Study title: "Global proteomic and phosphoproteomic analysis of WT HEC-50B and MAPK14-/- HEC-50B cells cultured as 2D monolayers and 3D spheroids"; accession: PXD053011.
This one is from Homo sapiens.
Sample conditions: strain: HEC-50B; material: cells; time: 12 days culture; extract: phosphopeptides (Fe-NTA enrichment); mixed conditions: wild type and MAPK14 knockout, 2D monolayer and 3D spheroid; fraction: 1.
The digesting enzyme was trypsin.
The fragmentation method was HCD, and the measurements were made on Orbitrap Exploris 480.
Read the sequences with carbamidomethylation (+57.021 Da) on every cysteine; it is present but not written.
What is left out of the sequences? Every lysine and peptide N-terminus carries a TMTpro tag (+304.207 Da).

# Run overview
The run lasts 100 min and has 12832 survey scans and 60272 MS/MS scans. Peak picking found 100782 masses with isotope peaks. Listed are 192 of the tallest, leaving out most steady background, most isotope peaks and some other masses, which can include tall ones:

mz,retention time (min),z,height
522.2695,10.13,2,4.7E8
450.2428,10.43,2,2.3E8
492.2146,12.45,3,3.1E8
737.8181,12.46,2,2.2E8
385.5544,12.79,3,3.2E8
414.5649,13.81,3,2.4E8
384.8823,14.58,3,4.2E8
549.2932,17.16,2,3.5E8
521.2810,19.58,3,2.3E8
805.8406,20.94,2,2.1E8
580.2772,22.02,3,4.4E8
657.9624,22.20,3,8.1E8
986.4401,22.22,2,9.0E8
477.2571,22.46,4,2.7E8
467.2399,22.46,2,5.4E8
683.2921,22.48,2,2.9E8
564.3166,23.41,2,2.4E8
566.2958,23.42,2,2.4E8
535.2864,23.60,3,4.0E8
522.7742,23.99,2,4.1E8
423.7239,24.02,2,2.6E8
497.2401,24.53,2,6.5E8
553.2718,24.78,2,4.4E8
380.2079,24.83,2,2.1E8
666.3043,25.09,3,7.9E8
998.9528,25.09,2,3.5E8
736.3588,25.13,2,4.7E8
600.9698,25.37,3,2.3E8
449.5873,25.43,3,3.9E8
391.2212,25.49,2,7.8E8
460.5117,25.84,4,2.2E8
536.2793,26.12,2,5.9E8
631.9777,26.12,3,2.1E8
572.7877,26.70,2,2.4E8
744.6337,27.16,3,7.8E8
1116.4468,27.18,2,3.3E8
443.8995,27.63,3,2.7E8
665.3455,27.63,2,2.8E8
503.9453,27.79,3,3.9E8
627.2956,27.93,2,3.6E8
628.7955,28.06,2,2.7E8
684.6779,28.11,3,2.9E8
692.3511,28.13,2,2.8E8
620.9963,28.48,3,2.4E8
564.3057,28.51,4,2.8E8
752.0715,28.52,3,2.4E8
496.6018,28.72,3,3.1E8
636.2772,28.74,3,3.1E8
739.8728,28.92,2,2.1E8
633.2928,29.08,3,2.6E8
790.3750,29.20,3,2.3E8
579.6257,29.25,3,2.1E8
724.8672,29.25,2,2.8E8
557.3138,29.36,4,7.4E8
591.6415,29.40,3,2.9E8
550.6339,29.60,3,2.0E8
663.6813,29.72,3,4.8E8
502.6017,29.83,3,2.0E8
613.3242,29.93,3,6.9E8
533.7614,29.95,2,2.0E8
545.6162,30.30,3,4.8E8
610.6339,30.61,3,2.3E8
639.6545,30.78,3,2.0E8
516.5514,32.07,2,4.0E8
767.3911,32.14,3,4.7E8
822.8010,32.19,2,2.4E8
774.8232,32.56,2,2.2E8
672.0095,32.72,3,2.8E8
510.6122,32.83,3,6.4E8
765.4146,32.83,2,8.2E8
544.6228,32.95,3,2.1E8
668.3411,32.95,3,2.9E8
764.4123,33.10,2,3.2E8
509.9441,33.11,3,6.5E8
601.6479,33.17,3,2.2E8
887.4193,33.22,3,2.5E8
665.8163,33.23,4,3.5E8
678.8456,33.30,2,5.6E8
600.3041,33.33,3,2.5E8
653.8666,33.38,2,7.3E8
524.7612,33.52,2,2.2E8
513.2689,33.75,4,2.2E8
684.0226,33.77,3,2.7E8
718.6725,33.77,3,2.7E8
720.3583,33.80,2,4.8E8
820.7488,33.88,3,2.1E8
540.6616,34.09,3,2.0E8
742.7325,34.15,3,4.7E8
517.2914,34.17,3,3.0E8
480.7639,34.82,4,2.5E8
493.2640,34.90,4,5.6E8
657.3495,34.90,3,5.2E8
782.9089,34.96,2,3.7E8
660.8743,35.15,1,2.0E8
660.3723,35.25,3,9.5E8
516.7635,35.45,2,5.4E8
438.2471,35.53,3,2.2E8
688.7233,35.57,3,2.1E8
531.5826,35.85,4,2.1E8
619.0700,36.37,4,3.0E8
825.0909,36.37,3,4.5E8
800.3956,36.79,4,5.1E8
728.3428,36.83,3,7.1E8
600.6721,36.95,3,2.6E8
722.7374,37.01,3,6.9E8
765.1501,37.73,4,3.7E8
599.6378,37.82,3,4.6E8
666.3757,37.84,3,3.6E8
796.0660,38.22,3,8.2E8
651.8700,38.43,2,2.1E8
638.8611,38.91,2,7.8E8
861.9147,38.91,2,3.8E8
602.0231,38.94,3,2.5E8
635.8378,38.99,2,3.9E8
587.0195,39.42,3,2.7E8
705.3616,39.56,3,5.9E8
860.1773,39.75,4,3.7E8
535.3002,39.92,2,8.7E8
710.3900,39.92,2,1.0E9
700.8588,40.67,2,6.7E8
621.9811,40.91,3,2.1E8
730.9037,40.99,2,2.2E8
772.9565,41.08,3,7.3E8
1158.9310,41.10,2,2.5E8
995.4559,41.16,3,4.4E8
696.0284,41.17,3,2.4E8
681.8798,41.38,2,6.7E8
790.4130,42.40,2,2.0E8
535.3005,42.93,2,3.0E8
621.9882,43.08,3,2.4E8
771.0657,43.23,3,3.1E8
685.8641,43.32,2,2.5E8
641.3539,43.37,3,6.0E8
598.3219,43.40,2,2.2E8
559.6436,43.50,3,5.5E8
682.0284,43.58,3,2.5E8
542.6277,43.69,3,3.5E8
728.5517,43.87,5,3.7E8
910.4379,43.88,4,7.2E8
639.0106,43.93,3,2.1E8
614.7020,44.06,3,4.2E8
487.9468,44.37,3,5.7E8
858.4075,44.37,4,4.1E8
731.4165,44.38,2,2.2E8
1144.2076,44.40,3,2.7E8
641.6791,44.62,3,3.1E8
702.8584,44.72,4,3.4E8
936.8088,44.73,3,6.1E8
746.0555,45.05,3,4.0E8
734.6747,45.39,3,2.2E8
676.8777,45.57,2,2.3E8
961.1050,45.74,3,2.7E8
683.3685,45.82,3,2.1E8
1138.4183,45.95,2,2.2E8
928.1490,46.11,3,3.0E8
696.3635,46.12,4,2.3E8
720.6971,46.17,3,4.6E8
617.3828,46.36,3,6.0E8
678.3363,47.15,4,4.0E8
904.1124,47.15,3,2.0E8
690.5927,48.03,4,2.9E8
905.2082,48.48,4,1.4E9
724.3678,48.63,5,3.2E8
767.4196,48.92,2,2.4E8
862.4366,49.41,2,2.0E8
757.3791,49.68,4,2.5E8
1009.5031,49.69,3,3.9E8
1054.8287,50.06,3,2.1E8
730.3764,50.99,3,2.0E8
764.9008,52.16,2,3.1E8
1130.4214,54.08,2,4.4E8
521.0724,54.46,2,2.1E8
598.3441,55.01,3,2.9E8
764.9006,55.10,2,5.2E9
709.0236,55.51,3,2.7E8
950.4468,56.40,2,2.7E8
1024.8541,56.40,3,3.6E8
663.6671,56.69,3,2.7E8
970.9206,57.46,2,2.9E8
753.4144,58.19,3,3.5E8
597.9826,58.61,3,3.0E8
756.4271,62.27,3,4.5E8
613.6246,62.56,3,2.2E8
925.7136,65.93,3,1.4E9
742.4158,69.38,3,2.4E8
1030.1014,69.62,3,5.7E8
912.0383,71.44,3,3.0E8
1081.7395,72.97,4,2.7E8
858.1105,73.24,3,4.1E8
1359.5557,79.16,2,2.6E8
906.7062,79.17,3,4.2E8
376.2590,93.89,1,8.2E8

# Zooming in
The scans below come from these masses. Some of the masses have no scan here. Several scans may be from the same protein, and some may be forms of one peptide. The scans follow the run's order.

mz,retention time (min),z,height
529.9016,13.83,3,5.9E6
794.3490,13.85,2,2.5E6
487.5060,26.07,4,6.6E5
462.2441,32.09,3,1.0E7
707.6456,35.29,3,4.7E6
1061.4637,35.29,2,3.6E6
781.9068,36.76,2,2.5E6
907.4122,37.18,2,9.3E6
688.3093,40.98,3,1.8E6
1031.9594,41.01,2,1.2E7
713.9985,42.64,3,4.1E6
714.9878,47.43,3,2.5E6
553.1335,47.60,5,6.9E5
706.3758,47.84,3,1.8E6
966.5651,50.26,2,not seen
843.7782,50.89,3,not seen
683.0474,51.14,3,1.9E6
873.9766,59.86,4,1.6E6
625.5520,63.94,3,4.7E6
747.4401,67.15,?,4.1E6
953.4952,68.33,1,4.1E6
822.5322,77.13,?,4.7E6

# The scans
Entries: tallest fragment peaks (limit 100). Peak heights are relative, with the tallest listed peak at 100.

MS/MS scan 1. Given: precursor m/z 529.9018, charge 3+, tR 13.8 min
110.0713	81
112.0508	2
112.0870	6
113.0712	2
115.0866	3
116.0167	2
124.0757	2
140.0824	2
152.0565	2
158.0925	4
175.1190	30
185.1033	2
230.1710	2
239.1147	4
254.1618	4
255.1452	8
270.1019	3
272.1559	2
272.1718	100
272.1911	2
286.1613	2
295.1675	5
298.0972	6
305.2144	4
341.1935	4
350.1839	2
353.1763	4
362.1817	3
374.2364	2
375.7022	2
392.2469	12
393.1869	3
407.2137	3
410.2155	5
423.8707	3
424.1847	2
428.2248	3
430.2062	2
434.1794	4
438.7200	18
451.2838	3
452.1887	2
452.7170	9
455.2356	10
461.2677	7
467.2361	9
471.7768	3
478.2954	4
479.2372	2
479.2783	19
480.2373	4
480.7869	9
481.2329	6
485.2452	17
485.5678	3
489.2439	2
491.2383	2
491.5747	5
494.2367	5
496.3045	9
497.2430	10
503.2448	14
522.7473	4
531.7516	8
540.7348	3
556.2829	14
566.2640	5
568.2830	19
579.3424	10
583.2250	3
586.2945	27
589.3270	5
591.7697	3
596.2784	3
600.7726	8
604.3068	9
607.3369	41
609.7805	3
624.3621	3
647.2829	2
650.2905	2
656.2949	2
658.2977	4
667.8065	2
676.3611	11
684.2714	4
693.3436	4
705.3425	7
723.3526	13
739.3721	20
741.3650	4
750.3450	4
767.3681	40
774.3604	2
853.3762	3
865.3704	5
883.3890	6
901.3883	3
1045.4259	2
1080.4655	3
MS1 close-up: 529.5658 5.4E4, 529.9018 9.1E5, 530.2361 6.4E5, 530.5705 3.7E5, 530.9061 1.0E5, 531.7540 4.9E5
Likeliest peptide: SSQCHTGSS[Phospho]PR (0.90) / SSQCHTGS[Phospho]SPR (0.05)
Protein: NF-kappa-B-repressing factor (NKRF, O15226)
Annotation (best match):
- immonium H, 110.0713
- immonium R-NH3, 112.0870
- y1-NH3, 158.0925
- y1, 175.1190
- int HT, 239.1147
- y2-H2O, 254.1618
- y2-NH3, 255.1452
- int CH-CO, 270.1019
- y2, 272.1718
- int CH, 298.0972
- tag ion, 305.2144
- y3-H3PO4, 341.1935
- y7-H3PO4++, 362.1817
- b1, 392.2469
- y4-H3PO4, 428.2248
- a2, 451.2838
- b5++, 452.7170
- b2-H2O, 461.2677
- b2, 479.2783
- y5-H3PO4, 485.2452
- b6-H2O++, 494.2367
- precursor-H3PO4+++, 497.2430
- b6++, 503.2448
- b7-H2O++, 522.7473
- b7++, 531.7516
- b8-H2O++, 566.2640
- a3, 579.3424
- y5, 583.2250
- y6-H3PO4, 586.2945
- b3-H2O, 589.3270
- b3, 607.3369
- b9-H3PO4++, 609.7805
- y6, 684.2714
- y7-H3PO4, 723.3526
- a4, 739.3721
- b4-NH3, 750.3450
- b4, 767.3681
- y8-H3PO4, 883.3890

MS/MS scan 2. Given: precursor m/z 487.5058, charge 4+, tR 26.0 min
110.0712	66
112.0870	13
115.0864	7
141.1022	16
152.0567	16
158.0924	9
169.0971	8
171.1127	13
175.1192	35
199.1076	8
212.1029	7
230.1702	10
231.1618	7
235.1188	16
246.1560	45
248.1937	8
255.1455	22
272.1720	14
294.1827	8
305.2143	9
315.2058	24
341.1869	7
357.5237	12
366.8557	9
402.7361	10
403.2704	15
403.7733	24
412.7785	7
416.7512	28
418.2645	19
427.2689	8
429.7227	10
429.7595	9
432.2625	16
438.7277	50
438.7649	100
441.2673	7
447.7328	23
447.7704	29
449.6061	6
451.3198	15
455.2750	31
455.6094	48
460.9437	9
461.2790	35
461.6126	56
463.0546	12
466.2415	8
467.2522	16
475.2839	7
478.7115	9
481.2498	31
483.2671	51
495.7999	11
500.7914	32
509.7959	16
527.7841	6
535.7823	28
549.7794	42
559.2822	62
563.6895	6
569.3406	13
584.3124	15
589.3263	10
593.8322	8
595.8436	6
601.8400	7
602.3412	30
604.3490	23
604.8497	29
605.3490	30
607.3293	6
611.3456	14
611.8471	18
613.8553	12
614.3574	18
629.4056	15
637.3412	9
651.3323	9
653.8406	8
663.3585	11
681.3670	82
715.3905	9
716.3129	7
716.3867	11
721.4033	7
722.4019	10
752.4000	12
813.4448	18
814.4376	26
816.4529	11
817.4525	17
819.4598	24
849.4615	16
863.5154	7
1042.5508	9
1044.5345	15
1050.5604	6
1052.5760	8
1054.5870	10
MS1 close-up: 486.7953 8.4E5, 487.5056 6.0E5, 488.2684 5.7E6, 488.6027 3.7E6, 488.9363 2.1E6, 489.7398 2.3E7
Likeliest peptide: RVS[Phospho]PHHPAPTPNPR (0.99)
Protein: Runt-related transcription factor 1 (RUNX1, Q01196)
Annotation:
- immonium H, 110.0712
- immonium R-NH3, 112.0870
- y1-NH3, 158.0924
- y1, 175.1192
- b1++, 231.1618
- y2-NH3, 255.1455
- y2, 272.1720
- tag ion, 305.2143
- b3-H3PO4++, 315.2058
- y6++, 341.1869
- b6+++, 366.8557
- b5-H3PO4++, 432.2625
- y4-NH3, 466.2415
- b5++, 481.2498
- y4, 483.2671
- b6-H3PO4++, 500.7914
- b6++, 549.7794
- b12+++, 559.2822
- y5, 584.3124
- b3-H3PO4, 629.4056
- y6-H2O, 663.3585
- y6, 681.3670
- y7, 752.4000
- y8, 849.4615
- b5-H3PO4, 863.5154

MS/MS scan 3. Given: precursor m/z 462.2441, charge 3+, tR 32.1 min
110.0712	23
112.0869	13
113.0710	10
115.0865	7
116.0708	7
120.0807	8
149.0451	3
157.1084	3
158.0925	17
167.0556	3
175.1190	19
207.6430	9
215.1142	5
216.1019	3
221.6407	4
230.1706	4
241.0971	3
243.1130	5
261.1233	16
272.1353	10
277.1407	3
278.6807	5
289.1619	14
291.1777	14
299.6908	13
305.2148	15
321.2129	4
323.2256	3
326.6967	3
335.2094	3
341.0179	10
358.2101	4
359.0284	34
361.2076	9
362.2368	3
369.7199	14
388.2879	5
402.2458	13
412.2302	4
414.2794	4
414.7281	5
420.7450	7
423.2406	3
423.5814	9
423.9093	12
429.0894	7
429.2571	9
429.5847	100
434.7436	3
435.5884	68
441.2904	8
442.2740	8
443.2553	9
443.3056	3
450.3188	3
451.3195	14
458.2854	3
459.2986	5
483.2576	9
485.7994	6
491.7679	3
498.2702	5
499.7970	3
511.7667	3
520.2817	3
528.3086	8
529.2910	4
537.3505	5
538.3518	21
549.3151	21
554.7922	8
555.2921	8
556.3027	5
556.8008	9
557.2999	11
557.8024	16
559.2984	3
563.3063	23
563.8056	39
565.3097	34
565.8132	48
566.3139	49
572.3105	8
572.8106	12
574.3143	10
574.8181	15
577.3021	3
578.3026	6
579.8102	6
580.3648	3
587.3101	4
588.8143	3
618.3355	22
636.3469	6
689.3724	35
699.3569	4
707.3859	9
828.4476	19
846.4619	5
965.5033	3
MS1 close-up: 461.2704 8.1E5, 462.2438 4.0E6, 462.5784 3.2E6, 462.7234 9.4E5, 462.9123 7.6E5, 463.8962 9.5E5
Likeliest peptide: HRAS[Phospho]FLGGR (0.99)
Protein: Protein ABHD15 (ABHD15, Q6UXT9)
Annotation:
- immonium H, 110.0712
- immonium R-NH3, 112.0869
- immonium F, 120.0807
- y1-H2O, 157.1084
- y1-NH3, 158.0925
- y1, 175.1190
- y2-NH3, 215.1142
- b1++, 221.6407
- y3-NH3, 272.1353
- y3, 289.1619
- b2-NH3++, 291.1777
- b2++, 299.6908
- tag ion, 305.2148
- b3-NH3++, 326.6967
- b3++, 335.2094
- b4-H3PO4++, 369.7199
- y4, 402.2458
- a1, 414.2794
- y8-H3PO4++, 423.2406
- precursor-H3PO4+++, 429.5847
- b1, 442.2740
- b5-H3PO4++, 443.2553
- b6-H3PO4++, 499.7970
- b7-H3PO4++, 528.3086
- y5, 549.3151
- b2-H2O, 580.3648
- y6-H3PO4, 618.3355
- y7-H3PO4, 689.3724

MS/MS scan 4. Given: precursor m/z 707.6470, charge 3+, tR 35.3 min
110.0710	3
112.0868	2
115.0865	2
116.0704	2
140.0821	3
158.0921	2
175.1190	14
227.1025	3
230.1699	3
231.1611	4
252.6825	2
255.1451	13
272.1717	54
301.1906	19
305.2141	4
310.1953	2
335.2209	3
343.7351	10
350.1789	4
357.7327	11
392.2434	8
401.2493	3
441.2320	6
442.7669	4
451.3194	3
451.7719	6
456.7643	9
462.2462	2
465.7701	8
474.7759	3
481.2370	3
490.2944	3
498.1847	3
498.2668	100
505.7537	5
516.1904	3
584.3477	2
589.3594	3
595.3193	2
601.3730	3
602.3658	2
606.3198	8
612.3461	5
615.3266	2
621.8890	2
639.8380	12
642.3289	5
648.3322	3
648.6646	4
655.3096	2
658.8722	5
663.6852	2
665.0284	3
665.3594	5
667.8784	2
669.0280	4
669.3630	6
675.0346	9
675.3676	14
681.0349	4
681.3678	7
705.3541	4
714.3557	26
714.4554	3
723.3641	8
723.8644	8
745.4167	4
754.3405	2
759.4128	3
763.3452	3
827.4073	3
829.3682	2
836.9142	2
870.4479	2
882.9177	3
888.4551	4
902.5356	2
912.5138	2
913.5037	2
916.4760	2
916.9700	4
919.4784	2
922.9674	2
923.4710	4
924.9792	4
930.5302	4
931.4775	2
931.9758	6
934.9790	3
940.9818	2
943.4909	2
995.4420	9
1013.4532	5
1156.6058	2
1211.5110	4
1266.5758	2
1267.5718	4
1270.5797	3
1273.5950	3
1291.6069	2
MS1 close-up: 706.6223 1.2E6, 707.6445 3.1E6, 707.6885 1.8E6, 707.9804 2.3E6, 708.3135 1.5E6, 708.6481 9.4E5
Likeliest peptide: RAS[Phospho]IS[Phospho]EPSDTDPEPR (0.55) / RAS[Phospho]ISEPS[Phospho]DTDPEPR (0.45)
Protein: Serine/threonine-protein kinase 11-interacting protein (STK11IP, Q8N1F8)
Annotation (best match):
- immonium R-NH3, 112.0868
- y1-NH3, 158.0921
- y1, 175.1190
- int EP, 227.1025
- b1++, 231.1611
- y2-NH3, 255.1451
- y2, 272.1717
- b3-H3PO4++, 301.1906
- tag ion, 305.2141
- b3++, 350.1789
- b4-H3PO4++, 357.7327
- b5-H3PO4++, 441.2320
- y4-NH3, 481.2370
- y4, 498.2668
- b6-H3PO4++, 505.7537
- int PSDTD, 516.1904
- b3-H3PO4, 601.3730
- b9-H3PO4++, 655.3096
- b4-H3PO4, 714.4554
- b11-H3PO4++, 763.3452
- y7, 829.3682
- y9-H2O, 995.4420
- y9, 1013.4532
- y11-H3PO4, 1211.5110

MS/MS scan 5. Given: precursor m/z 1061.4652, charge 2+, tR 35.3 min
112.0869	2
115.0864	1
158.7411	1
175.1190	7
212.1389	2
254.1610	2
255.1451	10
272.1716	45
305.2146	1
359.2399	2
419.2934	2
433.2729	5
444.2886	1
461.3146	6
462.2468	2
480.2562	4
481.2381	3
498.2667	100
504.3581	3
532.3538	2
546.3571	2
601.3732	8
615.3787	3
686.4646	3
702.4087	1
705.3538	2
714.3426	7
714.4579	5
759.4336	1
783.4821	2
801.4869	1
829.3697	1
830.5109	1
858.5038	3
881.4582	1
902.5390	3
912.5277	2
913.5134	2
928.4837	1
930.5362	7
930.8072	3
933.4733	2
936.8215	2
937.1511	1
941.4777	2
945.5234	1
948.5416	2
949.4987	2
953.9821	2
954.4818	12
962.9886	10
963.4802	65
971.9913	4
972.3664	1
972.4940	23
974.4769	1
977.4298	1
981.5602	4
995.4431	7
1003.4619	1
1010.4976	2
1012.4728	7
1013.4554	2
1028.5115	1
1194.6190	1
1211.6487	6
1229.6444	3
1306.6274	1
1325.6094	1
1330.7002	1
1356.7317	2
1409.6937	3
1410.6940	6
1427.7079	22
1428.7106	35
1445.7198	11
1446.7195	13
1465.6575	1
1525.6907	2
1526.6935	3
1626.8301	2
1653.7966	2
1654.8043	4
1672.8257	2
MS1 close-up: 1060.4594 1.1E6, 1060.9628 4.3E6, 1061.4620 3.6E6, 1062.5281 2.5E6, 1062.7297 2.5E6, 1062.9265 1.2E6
Likeliest peptide: RAS[Phospho]ISEPS[Phospho]DTDPEPR isolated at M+1 (0.90) / RAS[Phospho]ISEPSDT[Phospho]DPEPR isolated at M+1 (0.05)
Protein: Serine/threonine-protein kinase 11-interacting protein (STK11IP, Q8N1F8)
Annotation (best match):
- immonium R-NH3, 112.0869
- y1, 175.1190
- y2-H2O, 254.1610
- y2-NH3, 255.1451
- y2, 272.1716
- tag ion, 305.2146
- b1, 461.3146
- y4-H2O, 480.2562
- y4-NH3, 481.2381
- y4, 498.2667
- a2, 504.3581
- b2, 532.3538
- b3-H3PO4, 601.3732
- y6, 714.3426
- b4-H3PO4, 714.4579
- b5-H3PO4, 801.4869
- y7, 829.3697
- b5-H2O, 881.4582
- b6-H3PO4, 930.5362
- y9-H3PO4, 995.4431
- b6-H2O, 1010.4976
- b6, 1028.5115
- b11-H3PO4, 1525.6907
- b11-H3PO4 isotope, 1526.6935

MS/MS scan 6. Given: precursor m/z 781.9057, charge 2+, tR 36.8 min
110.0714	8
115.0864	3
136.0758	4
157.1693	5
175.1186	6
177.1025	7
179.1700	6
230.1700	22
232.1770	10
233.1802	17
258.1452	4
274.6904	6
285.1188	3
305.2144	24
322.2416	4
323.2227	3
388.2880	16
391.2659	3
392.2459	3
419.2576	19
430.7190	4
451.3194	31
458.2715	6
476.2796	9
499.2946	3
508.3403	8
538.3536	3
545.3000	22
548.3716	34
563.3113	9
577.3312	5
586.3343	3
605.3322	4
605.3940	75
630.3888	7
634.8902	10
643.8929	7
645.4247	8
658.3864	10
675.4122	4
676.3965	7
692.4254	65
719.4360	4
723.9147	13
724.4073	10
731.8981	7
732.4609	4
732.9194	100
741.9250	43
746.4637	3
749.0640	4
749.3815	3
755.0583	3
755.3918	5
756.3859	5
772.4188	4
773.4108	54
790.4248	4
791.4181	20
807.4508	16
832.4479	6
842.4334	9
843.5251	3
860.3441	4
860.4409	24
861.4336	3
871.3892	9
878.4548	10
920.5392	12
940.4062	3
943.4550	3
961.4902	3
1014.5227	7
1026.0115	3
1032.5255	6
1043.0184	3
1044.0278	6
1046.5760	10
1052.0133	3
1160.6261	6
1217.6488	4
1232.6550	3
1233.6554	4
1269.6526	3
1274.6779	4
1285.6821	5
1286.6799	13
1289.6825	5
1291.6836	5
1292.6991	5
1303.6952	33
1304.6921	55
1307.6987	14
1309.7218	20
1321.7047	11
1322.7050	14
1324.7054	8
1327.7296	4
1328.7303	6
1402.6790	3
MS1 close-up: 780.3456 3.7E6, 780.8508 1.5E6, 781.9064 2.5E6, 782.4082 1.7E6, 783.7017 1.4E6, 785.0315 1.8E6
Likeliest peptide: NGS[Phospho]LDSPGK (0.99)
Protein: Nuclear migration protein nudC (NUDC, Q9Y266)
Annotation:
- tag ion, 305.2144
- a1, 391.2659
- b1, 419.2576
- y1, 451.3194
- b2-H2O, 458.2715
- b2, 476.2796
- y2, 508.3403
- b3-H3PO4, 545.3000
- y3, 605.3940
- b4-H3PO4, 658.3864
- y4, 692.4254
- precursor-H3PO4++, 732.9194
- b5-H3PO4, 773.4108
- y5-NH3, 790.4248
- y5, 807.4508
- b6-H3PO4, 860.4409
- b5, 871.3892
- y6, 920.5392
- b6-H2O, 940.4062
- b8-H3PO4, 1014.5227
- y8-H3PO4, 1046.5760

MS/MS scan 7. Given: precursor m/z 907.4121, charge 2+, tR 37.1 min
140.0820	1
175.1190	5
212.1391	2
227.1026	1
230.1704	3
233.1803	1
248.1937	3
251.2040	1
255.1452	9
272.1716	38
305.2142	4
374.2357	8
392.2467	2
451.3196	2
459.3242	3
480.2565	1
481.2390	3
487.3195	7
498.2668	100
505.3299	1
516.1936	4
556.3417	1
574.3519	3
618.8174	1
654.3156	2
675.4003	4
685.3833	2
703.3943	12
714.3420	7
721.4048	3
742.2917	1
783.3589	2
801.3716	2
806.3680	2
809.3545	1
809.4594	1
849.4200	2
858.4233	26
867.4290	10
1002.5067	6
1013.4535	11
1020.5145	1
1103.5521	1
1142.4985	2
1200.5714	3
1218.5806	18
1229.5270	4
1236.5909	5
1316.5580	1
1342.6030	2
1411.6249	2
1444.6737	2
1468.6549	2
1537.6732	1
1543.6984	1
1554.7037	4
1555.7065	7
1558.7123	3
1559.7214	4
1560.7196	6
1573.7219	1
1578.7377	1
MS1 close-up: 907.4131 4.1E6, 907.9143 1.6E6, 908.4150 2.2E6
Likeliest peptide: S[Phospho]ISEPSDTDPEPR (0.95)
Protein: Serine/threonine-protein kinase 11-interacting protein (STK11IP, Q8N1F8)
Annotation:
- y1, 175.1190
- int EP, 227.1026
- y2-NH3, 255.1452
- y2, 272.1716
- tag ion, 305.2142
- y4-H2O, 480.2565
- y4-NH3, 481.2390
- b2-H3PO4, 487.3195
- y4, 498.2668
- int PSDTD, 516.1936
- b3-H3PO4, 574.3519
- b3-H2O, 654.3156
- b4-H3PO4, 703.3943
- y6, 714.3420
- b4-H2O, 783.3589
- b4, 801.3716
- precursor-H3PO4++, 858.4233
- b7-H3PO4, 1002.5067
- y9, 1013.4535
- b8-H3PO4, 1103.5521
- y10, 1142.4985
- b9-H3PO4, 1218.5806
- y11, 1229.5270
- b9, 1316.5580
- y12, 1342.6030
- b11-H3PO4, 1444.6737

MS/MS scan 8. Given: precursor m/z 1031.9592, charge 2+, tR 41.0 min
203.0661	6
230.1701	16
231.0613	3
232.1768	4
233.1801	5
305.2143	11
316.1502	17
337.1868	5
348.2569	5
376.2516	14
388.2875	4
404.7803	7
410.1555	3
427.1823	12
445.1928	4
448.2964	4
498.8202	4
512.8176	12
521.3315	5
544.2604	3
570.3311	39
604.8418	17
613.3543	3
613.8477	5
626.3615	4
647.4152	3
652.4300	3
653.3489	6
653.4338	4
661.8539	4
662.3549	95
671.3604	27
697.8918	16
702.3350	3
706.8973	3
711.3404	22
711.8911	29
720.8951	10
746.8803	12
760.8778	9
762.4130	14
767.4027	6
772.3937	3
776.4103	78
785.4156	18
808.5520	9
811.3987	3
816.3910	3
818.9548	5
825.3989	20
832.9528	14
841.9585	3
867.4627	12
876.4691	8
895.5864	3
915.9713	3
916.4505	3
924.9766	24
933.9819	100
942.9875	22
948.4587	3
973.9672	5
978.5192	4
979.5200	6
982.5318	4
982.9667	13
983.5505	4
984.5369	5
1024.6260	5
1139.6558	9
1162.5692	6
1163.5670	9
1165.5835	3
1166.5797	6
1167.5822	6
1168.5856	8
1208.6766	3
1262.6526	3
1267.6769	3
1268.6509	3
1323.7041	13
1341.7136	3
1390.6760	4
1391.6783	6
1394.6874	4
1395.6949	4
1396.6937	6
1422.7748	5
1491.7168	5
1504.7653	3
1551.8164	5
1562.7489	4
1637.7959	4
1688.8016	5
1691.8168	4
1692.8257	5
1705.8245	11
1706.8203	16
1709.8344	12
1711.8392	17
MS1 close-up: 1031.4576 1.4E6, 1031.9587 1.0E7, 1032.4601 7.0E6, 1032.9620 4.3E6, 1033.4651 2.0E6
Likeliest peptide: AKSEDS[Phospho]DVELS[Phospho]D (0.99)
Protein: Zinc finger MYM-type protein 4 (ZMYM4, Q5VZL5)
Annotation:
- y2-H3PO4, 203.0661
- tag ion, 305.2143
- y3-H3PO4, 316.1502
- a1, 348.2569
- b1, 376.2516
- y4-H3PO4, 445.1928
- y5-H3PO4, 544.2604
- b6-H3PO4++, 604.8418
- b7-H3PO4++, 662.3549
- b7-H2O++, 702.3350
- b7++, 711.3404
- b8-H3PO4++, 711.8911
- b8++, 760.8778
- b9-H3PO4++, 776.4103
- b2, 808.5520
- b9-H2O++, 816.3910
- b9++, 825.3989
- b10-H3PO4++, 832.9528
- b3, 895.5864
- b11-H3PO4++, 916.4505
- precursor-H3PO4++, 982.9667
- b4, 1024.6260
- b5, 1139.6558
- b6-H3PO4, 1208.6766
- b7-H3PO4, 1323.7041
- b8-H3PO4, 1422.7748
- b9-H3PO4, 1551.8164

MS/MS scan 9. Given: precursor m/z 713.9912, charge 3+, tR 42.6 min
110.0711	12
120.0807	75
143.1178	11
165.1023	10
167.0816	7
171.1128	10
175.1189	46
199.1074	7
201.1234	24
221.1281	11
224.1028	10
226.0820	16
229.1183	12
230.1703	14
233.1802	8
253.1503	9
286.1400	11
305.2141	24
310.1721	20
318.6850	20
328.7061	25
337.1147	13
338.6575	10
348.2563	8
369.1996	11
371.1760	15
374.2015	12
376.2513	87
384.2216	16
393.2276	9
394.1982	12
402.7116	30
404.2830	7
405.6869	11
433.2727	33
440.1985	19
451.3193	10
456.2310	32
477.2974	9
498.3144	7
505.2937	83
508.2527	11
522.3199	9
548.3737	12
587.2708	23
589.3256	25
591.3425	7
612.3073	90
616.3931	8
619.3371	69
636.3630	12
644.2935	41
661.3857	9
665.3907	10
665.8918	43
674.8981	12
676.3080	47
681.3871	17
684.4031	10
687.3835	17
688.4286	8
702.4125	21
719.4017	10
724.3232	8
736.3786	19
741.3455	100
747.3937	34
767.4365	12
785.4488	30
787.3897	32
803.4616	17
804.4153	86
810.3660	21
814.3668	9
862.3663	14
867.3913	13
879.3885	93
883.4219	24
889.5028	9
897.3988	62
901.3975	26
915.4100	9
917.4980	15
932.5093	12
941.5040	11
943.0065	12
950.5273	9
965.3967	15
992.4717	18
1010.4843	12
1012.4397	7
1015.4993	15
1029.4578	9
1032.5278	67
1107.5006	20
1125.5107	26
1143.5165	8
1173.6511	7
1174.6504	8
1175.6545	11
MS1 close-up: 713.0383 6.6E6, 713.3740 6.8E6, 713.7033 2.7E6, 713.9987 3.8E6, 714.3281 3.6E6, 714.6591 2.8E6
Likeliest peptide: AENQGLDISS[Phospho]PGMSGHR (0.90)
Protein: Transcription initiation factor TFIID subunit 7 (TAF7, Q15545)
Annotation:
- immonium H, 110.0711
- int GL-CO, 143.1178
- int GL, 171.1128
- y1, 175.1189
- int IS, 201.1234
- int LD, 229.1183
- int GLD, 286.1400
- tag ion, 305.2141
- a1, 348.2563
- y3, 369.1996
- y7++, 371.1760
- b1, 376.2513
- y8-H3PO4++, 405.6869
- y4, 456.2310
- a2, 477.2974
- b2, 505.2937
- y5, 587.2708
- a3, 591.3425
- b3, 619.3371
- y6, 644.2935
- a4, 719.4017
- y7-NH3, 724.3232
- y7, 741.3455
- b4, 747.3937
- b5-NH3, 787.3897
- b5, 804.4153
- y8-H3PO4, 810.3660
- a6, 889.5028
- y9-H3PO4, 897.3988
- b6, 917.4980
- y10-H3PO4, 1010.4843
- b7-NH3, 1015.4993
- b7, 1032.5278
- y11-H3PO4, 1125.5107

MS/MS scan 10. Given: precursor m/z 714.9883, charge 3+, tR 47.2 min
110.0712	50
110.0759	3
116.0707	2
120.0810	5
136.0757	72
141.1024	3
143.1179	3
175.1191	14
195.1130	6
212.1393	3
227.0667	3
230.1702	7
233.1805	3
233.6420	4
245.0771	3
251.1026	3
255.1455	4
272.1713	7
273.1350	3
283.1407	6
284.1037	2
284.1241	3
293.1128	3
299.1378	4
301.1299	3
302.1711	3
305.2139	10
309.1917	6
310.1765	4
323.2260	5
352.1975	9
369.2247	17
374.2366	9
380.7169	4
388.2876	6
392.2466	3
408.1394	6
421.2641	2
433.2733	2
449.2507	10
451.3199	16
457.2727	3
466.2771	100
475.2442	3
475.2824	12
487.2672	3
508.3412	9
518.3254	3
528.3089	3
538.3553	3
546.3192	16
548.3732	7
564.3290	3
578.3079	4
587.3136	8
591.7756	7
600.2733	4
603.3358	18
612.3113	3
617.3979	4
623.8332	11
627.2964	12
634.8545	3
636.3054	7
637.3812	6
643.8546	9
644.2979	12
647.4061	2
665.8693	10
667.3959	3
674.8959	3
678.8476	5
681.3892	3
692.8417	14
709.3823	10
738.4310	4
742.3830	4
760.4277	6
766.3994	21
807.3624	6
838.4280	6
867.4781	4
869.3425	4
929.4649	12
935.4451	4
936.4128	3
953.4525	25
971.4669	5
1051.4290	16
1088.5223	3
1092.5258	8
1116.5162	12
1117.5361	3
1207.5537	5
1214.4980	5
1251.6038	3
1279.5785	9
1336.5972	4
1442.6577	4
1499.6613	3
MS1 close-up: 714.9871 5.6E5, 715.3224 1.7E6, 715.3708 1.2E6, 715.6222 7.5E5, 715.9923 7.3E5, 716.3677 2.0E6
Likeliest peptide: ST[Phospho]AYEDYYYHPPPR (0.65) / S[Phospho]TAYEDYYYHPPPR (0.35)
Protein: Heterogeneous nuclear ribonucleoprotein R (HNRNPR, O43390)
Annotation (best match):
- immonium H, 110.0712
- immonium Y, 136.0757
- y1, 175.1191
- int PP, 195.1130
- int ED-H2O, 227.0667
- y4++, 233.6420
- int ED, 245.0771
- y2-NH3, 255.1455
- y2, 272.1713
- int YH-CO, 273.1350
- int YE, 293.1128
- int YH, 301.1299
- y5++, 302.1711
- tag ion, 305.2139
- y3-NH3, 352.1975
- y3, 369.2247
- b1, 392.2466
- int YED, 408.1394
- y4-NH3, 449.2507
- y4, 466.2771
- b2-H3PO4, 475.2824
- b3-H3PO4, 546.3192
- y5, 603.3358
- b3, 644.2979
- b4-H3PO4, 709.3823
- y6, 766.3994
- b4, 807.3624
- b5-H3PO4, 838.4280
- y7, 929.4649
- b5, 936.4128
- b6-H3PO4, 953.4525
- b6, 1051.4290
- y8, 1092.5258
- b7-H3PO4, 1116.5162
- y9, 1207.5537
- b7, 1214.4980
- b8-H3PO4, 1279.5785
- y10, 1336.5972
- y11, 1499.6613

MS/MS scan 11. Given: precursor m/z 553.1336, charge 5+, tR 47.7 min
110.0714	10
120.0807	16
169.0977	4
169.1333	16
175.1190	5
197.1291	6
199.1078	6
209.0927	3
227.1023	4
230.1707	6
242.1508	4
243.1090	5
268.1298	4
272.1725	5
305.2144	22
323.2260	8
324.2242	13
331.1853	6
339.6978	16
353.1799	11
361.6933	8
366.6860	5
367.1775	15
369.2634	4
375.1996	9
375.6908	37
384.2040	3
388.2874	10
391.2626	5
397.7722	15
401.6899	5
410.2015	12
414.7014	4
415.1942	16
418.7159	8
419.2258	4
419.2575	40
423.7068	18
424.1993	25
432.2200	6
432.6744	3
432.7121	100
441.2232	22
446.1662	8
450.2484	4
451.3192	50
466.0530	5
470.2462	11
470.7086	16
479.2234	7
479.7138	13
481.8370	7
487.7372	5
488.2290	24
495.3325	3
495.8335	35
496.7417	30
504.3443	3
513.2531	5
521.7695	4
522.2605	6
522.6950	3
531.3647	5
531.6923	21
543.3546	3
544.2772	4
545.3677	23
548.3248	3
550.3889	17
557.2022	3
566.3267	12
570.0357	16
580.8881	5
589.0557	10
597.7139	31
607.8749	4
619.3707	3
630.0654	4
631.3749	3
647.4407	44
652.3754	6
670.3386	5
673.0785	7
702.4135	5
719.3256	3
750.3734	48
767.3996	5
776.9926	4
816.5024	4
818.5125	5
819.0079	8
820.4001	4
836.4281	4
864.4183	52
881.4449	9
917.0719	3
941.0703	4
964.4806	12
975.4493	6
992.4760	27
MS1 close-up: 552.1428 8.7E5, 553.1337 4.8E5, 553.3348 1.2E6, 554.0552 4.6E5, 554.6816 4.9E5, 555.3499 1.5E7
Likeliest peptide: KGPVVAKDT[Phospho]PEPVK (0.99)
Protein: YLP motif-containing protein 1 (YLPM1, P49750)
Annotation:
- tag ion, 305.2144
- y3++, 324.2242
- b1++, 369.2634
- b2++, 397.7722
- y1, 451.3192
- b4++, 495.8335
- b7+++, 531.6923
- b5++, 545.3677
- y2, 550.3889
- b8+++, 570.0357
- b6++, 580.8881
- int AKD, 619.3707
- y3, 647.4407

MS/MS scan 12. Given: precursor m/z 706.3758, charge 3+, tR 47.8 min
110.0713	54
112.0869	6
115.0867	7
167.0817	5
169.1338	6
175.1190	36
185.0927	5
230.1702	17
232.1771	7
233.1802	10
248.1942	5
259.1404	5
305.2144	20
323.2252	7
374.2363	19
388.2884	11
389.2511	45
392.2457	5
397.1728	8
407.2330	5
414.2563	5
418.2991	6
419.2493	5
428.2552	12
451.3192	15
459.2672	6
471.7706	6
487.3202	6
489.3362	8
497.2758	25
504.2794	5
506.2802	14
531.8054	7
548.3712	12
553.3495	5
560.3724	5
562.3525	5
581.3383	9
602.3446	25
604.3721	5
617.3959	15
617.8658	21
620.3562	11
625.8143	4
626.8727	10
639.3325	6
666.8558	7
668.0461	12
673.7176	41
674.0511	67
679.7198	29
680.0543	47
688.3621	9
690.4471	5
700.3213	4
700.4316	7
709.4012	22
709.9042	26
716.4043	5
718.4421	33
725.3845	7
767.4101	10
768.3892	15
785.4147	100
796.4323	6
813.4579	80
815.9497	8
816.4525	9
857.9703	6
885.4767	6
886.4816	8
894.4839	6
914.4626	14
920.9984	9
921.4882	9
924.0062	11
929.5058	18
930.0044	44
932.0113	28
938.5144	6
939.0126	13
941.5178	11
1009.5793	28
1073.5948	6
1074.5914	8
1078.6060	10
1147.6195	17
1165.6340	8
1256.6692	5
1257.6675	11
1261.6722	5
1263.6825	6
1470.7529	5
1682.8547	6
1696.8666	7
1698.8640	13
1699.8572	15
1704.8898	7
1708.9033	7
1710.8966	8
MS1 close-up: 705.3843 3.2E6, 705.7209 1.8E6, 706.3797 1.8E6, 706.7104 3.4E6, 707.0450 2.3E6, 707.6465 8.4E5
Likeliest peptide: S[Phospho]LDAKEPPSDLTR (0.99)
Protein: HAUS augmin-like complex subunit 6 (HAUS6, Q7Z4H7)
Annotation:
- immonium R-NH3, 112.0869
- y1, 175.1190
- y2-NH3, 259.1404
- tag ion, 305.2144
- y3, 389.2511
- int PPSD, 397.1728
- b2-H3PO4, 487.3202
- y4, 504.2794
- b5-H3PO4++, 553.3495
- b6-H3PO4++, 617.8658
- b6++, 666.8558
- precursor-H3PO4+++, 673.7176
- precursor-H3PO4+++ isotope, 674.0511
- y6, 688.3621
- b3, 700.3213
- y10++, 709.4012
- y10++ isotope, 709.9042
- y7-H2O, 767.4101
- y7-NH3, 768.3892
- y7, 785.4147
- b10-H3PO4++, 815.9497
- b10-H3PO4++ isotope, 816.4525
- y8, 914.4626
- b11++, 921.4882

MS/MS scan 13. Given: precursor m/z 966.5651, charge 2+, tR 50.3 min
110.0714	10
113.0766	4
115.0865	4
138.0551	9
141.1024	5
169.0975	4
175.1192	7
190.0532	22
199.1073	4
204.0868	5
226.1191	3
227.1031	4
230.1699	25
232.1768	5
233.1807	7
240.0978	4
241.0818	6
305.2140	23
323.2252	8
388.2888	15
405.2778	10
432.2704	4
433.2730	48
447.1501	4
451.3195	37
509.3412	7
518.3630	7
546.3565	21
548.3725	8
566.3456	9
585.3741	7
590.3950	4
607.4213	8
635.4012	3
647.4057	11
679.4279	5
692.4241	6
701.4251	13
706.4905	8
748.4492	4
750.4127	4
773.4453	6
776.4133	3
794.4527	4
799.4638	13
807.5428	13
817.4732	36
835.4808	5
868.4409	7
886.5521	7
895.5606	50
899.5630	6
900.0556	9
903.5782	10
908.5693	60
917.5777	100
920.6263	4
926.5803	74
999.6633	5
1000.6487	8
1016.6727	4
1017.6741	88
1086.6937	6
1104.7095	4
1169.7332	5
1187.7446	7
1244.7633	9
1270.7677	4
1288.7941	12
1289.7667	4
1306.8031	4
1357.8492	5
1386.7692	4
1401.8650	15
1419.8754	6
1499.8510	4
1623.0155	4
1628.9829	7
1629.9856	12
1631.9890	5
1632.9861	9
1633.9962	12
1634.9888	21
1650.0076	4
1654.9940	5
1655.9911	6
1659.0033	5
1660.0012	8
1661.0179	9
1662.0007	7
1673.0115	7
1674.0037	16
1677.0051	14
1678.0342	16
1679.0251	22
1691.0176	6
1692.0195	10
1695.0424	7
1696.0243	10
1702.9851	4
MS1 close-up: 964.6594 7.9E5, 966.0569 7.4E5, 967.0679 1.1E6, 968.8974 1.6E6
Likeliest peptide: QITTS[Phospho]PITVRK (0.98)
Protein: Serine/threonine-protein kinase LATS1 (LATS1, O95835)
Annotation:
- tag ion, 305.2140
- a1, 405.2778
- b1, 433.2730
- y1, 451.3195
- y6++, 509.3412
- a2, 518.3630
- b2, 546.3565
- y2-NH3, 590.3950
- y2, 607.4213
- b3, 647.4057
- b10-H3PO4++, 692.4241
- y3, 706.4905
- b4, 748.4492
- y4, 807.5428
- b5-H3PO4, 817.4732
- precursor-H3PO4++, 917.5777
- y5, 920.6263
- y6-H2O, 999.6633
- y6-NH3, 1000.6487
- y6, 1017.6741
- y7-H3PO4, 1086.6937
- y8-H3PO4, 1187.7446
- y9-H3PO4, 1288.7941
- y9, 1386.7692
- y10-H3PO4, 1401.8650
- y10, 1499.8510

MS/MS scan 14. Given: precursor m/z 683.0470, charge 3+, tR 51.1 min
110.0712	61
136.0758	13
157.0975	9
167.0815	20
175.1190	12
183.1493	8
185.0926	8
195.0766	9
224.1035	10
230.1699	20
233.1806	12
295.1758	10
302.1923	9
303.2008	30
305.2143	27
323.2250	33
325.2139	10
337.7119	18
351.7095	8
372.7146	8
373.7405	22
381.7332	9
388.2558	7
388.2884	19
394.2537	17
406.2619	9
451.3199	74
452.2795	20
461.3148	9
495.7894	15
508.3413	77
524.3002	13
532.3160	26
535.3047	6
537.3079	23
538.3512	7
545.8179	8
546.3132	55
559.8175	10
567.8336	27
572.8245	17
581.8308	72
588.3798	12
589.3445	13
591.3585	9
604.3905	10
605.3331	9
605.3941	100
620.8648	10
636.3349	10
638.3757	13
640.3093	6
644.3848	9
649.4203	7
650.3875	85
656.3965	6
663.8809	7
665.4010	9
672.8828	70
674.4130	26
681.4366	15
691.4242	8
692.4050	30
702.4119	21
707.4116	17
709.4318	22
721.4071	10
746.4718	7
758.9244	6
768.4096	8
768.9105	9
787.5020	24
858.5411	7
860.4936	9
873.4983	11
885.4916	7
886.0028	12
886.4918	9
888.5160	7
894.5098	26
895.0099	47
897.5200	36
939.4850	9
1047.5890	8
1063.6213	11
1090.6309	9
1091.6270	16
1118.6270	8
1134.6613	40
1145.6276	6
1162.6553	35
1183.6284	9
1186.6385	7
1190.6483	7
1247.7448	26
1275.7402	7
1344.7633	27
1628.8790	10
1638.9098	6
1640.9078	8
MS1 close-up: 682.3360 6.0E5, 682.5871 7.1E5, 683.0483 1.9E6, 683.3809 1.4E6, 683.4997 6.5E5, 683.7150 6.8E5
Likeliest peptide: RFTPPSTALS[Phospho]PGK (0.99)
Protein: Runt-related transcription factor 1 (RUNX1, Q01196)
Annotation:
- int PS-CO, 157.0975
- int PS-H2O, 167.0815
- int PS, 185.0926
- y3++, 303.2008
- tag ion, 305.2143
- y4-H3PO4++, 337.7119
- y5-H3PO4++, 394.2537
- y1, 451.3199
- b1, 461.3148
- b6++, 495.7894
- y2, 508.3413
- b7-H2O++, 537.3079
- b7++, 546.3132
- b8-H2O++, 572.8245
- b8++, 581.8308
- b2-NH3, 591.3585
- y3, 605.3941
- y10-H3PO4++, 620.8648
- b9++, 638.3757
- precursor-H3PO4+++, 650.3875
- b10-H3PO4++, 672.8828
- y4-H3PO4, 674.4130
- a3, 681.4366
- b3-H2O, 691.4242
- b3-NH3, 692.4050
- b3, 709.4318
- b11-H3PO4++, 721.4071
- y5-H3PO4, 787.5020
- y6-H3PO4, 858.5411
- y6-NH3, 939.4850
- a7, 1063.6213
- b7, 1091.6270
- a8, 1134.6613
- b8-NH3, 1145.6276
- b8, 1162.6553
- a9, 1247.7448
- b9, 1275.7402
- b10-H3PO4, 1344.7633

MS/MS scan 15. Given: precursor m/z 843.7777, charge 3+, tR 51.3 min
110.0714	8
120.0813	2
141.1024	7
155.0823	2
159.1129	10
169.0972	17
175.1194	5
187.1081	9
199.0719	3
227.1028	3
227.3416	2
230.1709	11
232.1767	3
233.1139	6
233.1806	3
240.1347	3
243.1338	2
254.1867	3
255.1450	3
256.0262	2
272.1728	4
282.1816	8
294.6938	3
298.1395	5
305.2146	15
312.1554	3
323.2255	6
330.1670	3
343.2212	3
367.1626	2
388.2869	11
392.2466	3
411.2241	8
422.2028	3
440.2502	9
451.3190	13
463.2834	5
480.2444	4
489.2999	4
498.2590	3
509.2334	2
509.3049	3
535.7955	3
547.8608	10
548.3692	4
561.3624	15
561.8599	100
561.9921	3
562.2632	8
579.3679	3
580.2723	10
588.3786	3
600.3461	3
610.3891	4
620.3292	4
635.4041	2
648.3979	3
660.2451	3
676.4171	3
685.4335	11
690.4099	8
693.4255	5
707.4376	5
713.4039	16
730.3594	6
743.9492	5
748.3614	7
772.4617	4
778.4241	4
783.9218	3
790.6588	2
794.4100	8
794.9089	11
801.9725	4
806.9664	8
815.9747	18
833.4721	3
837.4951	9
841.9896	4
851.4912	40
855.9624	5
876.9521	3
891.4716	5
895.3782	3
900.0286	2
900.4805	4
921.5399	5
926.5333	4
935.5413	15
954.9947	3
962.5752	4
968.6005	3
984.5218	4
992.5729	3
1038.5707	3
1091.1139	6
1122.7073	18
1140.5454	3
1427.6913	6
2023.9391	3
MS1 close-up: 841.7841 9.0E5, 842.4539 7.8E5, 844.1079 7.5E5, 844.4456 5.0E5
Likeliest peptide: SAVQKPPS[Phospho]TGSAPAIESVD (0.95)
Protein: Gamma-taxilin (TXLNG, Q9NUQ3)
Annotation:
- y2, 233.1139
- int APA, 240.1347
- int PAI, 282.1816
- tag ion, 305.2146
- int IES-H2O, 312.1554
- int IES, 330.1670
- b1, 392.2466
- int PAIE, 411.2241
- b2, 463.2834
- int PAIES, 498.2590
- b5++, 561.8599
- y5, 562.2632
- b6++, 610.3891
- b4, 690.4099
- b8-H3PO4++, 693.4255
- y7, 730.3594
- b9-H3PO4++, 743.9492
- b10-H3PO4++, 772.4617
- b9-H2O++, 783.9218
- int KPPS[Phospho], 794.4100
- b11-H3PO4++, 815.9747
- b12-H3PO4++, 851.4912
- b11-H2O++, 855.9624
- b12-H2O++, 891.4716
- b13-H3PO4++, 900.0286
- b12++, 900.4805
- b14-H3PO4++, 935.5413
- b14++, 984.5218
- b5, 1122.7073

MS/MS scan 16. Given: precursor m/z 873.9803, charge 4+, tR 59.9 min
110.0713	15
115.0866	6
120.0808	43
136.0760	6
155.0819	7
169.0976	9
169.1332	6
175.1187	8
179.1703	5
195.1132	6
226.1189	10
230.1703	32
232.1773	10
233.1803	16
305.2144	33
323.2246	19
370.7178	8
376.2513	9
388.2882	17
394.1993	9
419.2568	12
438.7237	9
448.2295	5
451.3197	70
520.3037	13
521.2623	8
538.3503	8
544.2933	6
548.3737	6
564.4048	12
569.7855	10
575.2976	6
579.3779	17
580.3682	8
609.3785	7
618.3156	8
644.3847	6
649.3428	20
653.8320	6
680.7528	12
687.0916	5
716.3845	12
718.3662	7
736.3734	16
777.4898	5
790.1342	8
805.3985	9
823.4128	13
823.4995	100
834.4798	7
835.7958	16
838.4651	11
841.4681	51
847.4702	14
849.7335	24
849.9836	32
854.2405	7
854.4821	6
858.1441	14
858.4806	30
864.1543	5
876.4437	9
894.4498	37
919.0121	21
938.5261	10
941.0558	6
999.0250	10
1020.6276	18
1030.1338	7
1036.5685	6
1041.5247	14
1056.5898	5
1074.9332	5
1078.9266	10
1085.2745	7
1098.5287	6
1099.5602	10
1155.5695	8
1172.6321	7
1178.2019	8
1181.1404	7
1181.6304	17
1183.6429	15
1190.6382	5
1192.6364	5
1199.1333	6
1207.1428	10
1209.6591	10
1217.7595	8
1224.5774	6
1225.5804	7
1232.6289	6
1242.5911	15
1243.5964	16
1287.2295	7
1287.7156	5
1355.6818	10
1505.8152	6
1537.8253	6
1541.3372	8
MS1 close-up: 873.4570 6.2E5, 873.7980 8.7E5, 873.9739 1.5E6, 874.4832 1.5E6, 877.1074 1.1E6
Likeliest peptide: NTESSAFGGSLPAKKS[Phospho]DPFQK (0.99)
Protein: HAUS augmin-like complex subunit 6 (HAUS6, Q7Z4H7)
Annotation:
- immonium F, 120.0808
- tag ion, 305.2144
- b1, 419.2568
- y1, 451.3197
- b2, 520.3037
- y2, 579.3779
- b3, 649.3428
- b4-H2O, 718.3662
- b4, 736.3734
- b5-H2O, 805.3985
- b5, 823.4128
- y4, 823.4995
- b6-H2O, 876.4437
- b6, 894.4498
- y5, 938.5261
- y10-H3PO4++, 1020.6276
- b7, 1041.5247
- b8, 1098.5287
- b9, 1155.5695
- b10-H2O, 1224.5774
- b10-H2O isotope, 1225.5804
- b10, 1242.5911
- b10 isotope, 1243.5964
- b11, 1355.6818
- y7, 1537.8253

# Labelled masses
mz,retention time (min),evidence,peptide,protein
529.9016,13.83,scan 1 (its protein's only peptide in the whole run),SSQCHTGSS[Phospho]PR (site uncertain),NKRF (rests on one peptide)
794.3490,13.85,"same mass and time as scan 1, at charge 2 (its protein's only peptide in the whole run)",SSQCHTGSS[Phospho]PR (site uncertain),NKRF (rests on one peptide)
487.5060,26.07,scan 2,RVS[Phospho]PHHPAPTPNPR,RUNX1
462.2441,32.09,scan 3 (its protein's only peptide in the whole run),HRAS[Phospho]FLGGR,ABHD15 (rests on one peptide)
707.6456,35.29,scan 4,RAS[Phospho]IS[Phospho]EPSDTDPEPR (site uncertain),STK11IP
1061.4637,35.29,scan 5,RAS[Phospho]ISEPS[Phospho]DTDPEPR isolated at M+1 (site uncertain),STK11IP
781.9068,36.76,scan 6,NGS[Phospho]LDSPGK,NUDC
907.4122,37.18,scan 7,S[Phospho]ISEPSDTDPEPR,STK11IP
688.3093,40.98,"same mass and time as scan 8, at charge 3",AKSEDS[Phospho]DVELS[Phospho]D,ZMYM4
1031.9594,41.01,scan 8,AKSEDS[Phospho]DVELS[Phospho]D,ZMYM4
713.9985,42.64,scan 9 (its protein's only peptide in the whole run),AENQGLDISS[Phospho]PGMSGHR,TAF7 (rests on one peptide)
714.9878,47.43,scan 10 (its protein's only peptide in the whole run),ST[Phospho]AYEDYYYHPPPR (site uncertain),HNRNPR (rests on one peptide)
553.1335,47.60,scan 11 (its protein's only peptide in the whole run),KGPVVAKDT[Phospho]PEPVK,YLPM1 (rests on one peptide)
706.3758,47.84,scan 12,S[Phospho]LDAKEPPSDLTR,HAUS6
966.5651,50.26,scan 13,QITTS[Phospho]PITVRK,LATS1
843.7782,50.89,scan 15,SAVQKPPS[Phospho]TGSAPAIESVD,TXLNG
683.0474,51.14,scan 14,RFTPPSTALS[Phospho]PGK,RUNX1
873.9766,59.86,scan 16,NTESSAFGGSLPAKKS[Phospho]DPFQK,HAUS6
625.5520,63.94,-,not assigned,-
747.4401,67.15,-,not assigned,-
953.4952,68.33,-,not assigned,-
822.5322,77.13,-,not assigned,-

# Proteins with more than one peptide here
- Scans 2 and 14: 2 peptides of Runt-related transcription factor 1 (RUNX1, Q01196). These scans cover residues 12-24 and 210-223 of its 453 residues.
- Scans 4, 5 and 7: 2 peptides of Serine/threonine-protein kinase 11-interacting protein (STK11IP, Q8N1F8). These scans cover residues 385-399 of its 1088 residues.
- Scans 12 and 16: 2 peptides of HAUS augmin-like complex subunit 6 (HAUS6, Q7Z4H7). These scans cover residues 515-535 and 943-955 of its 955 residues.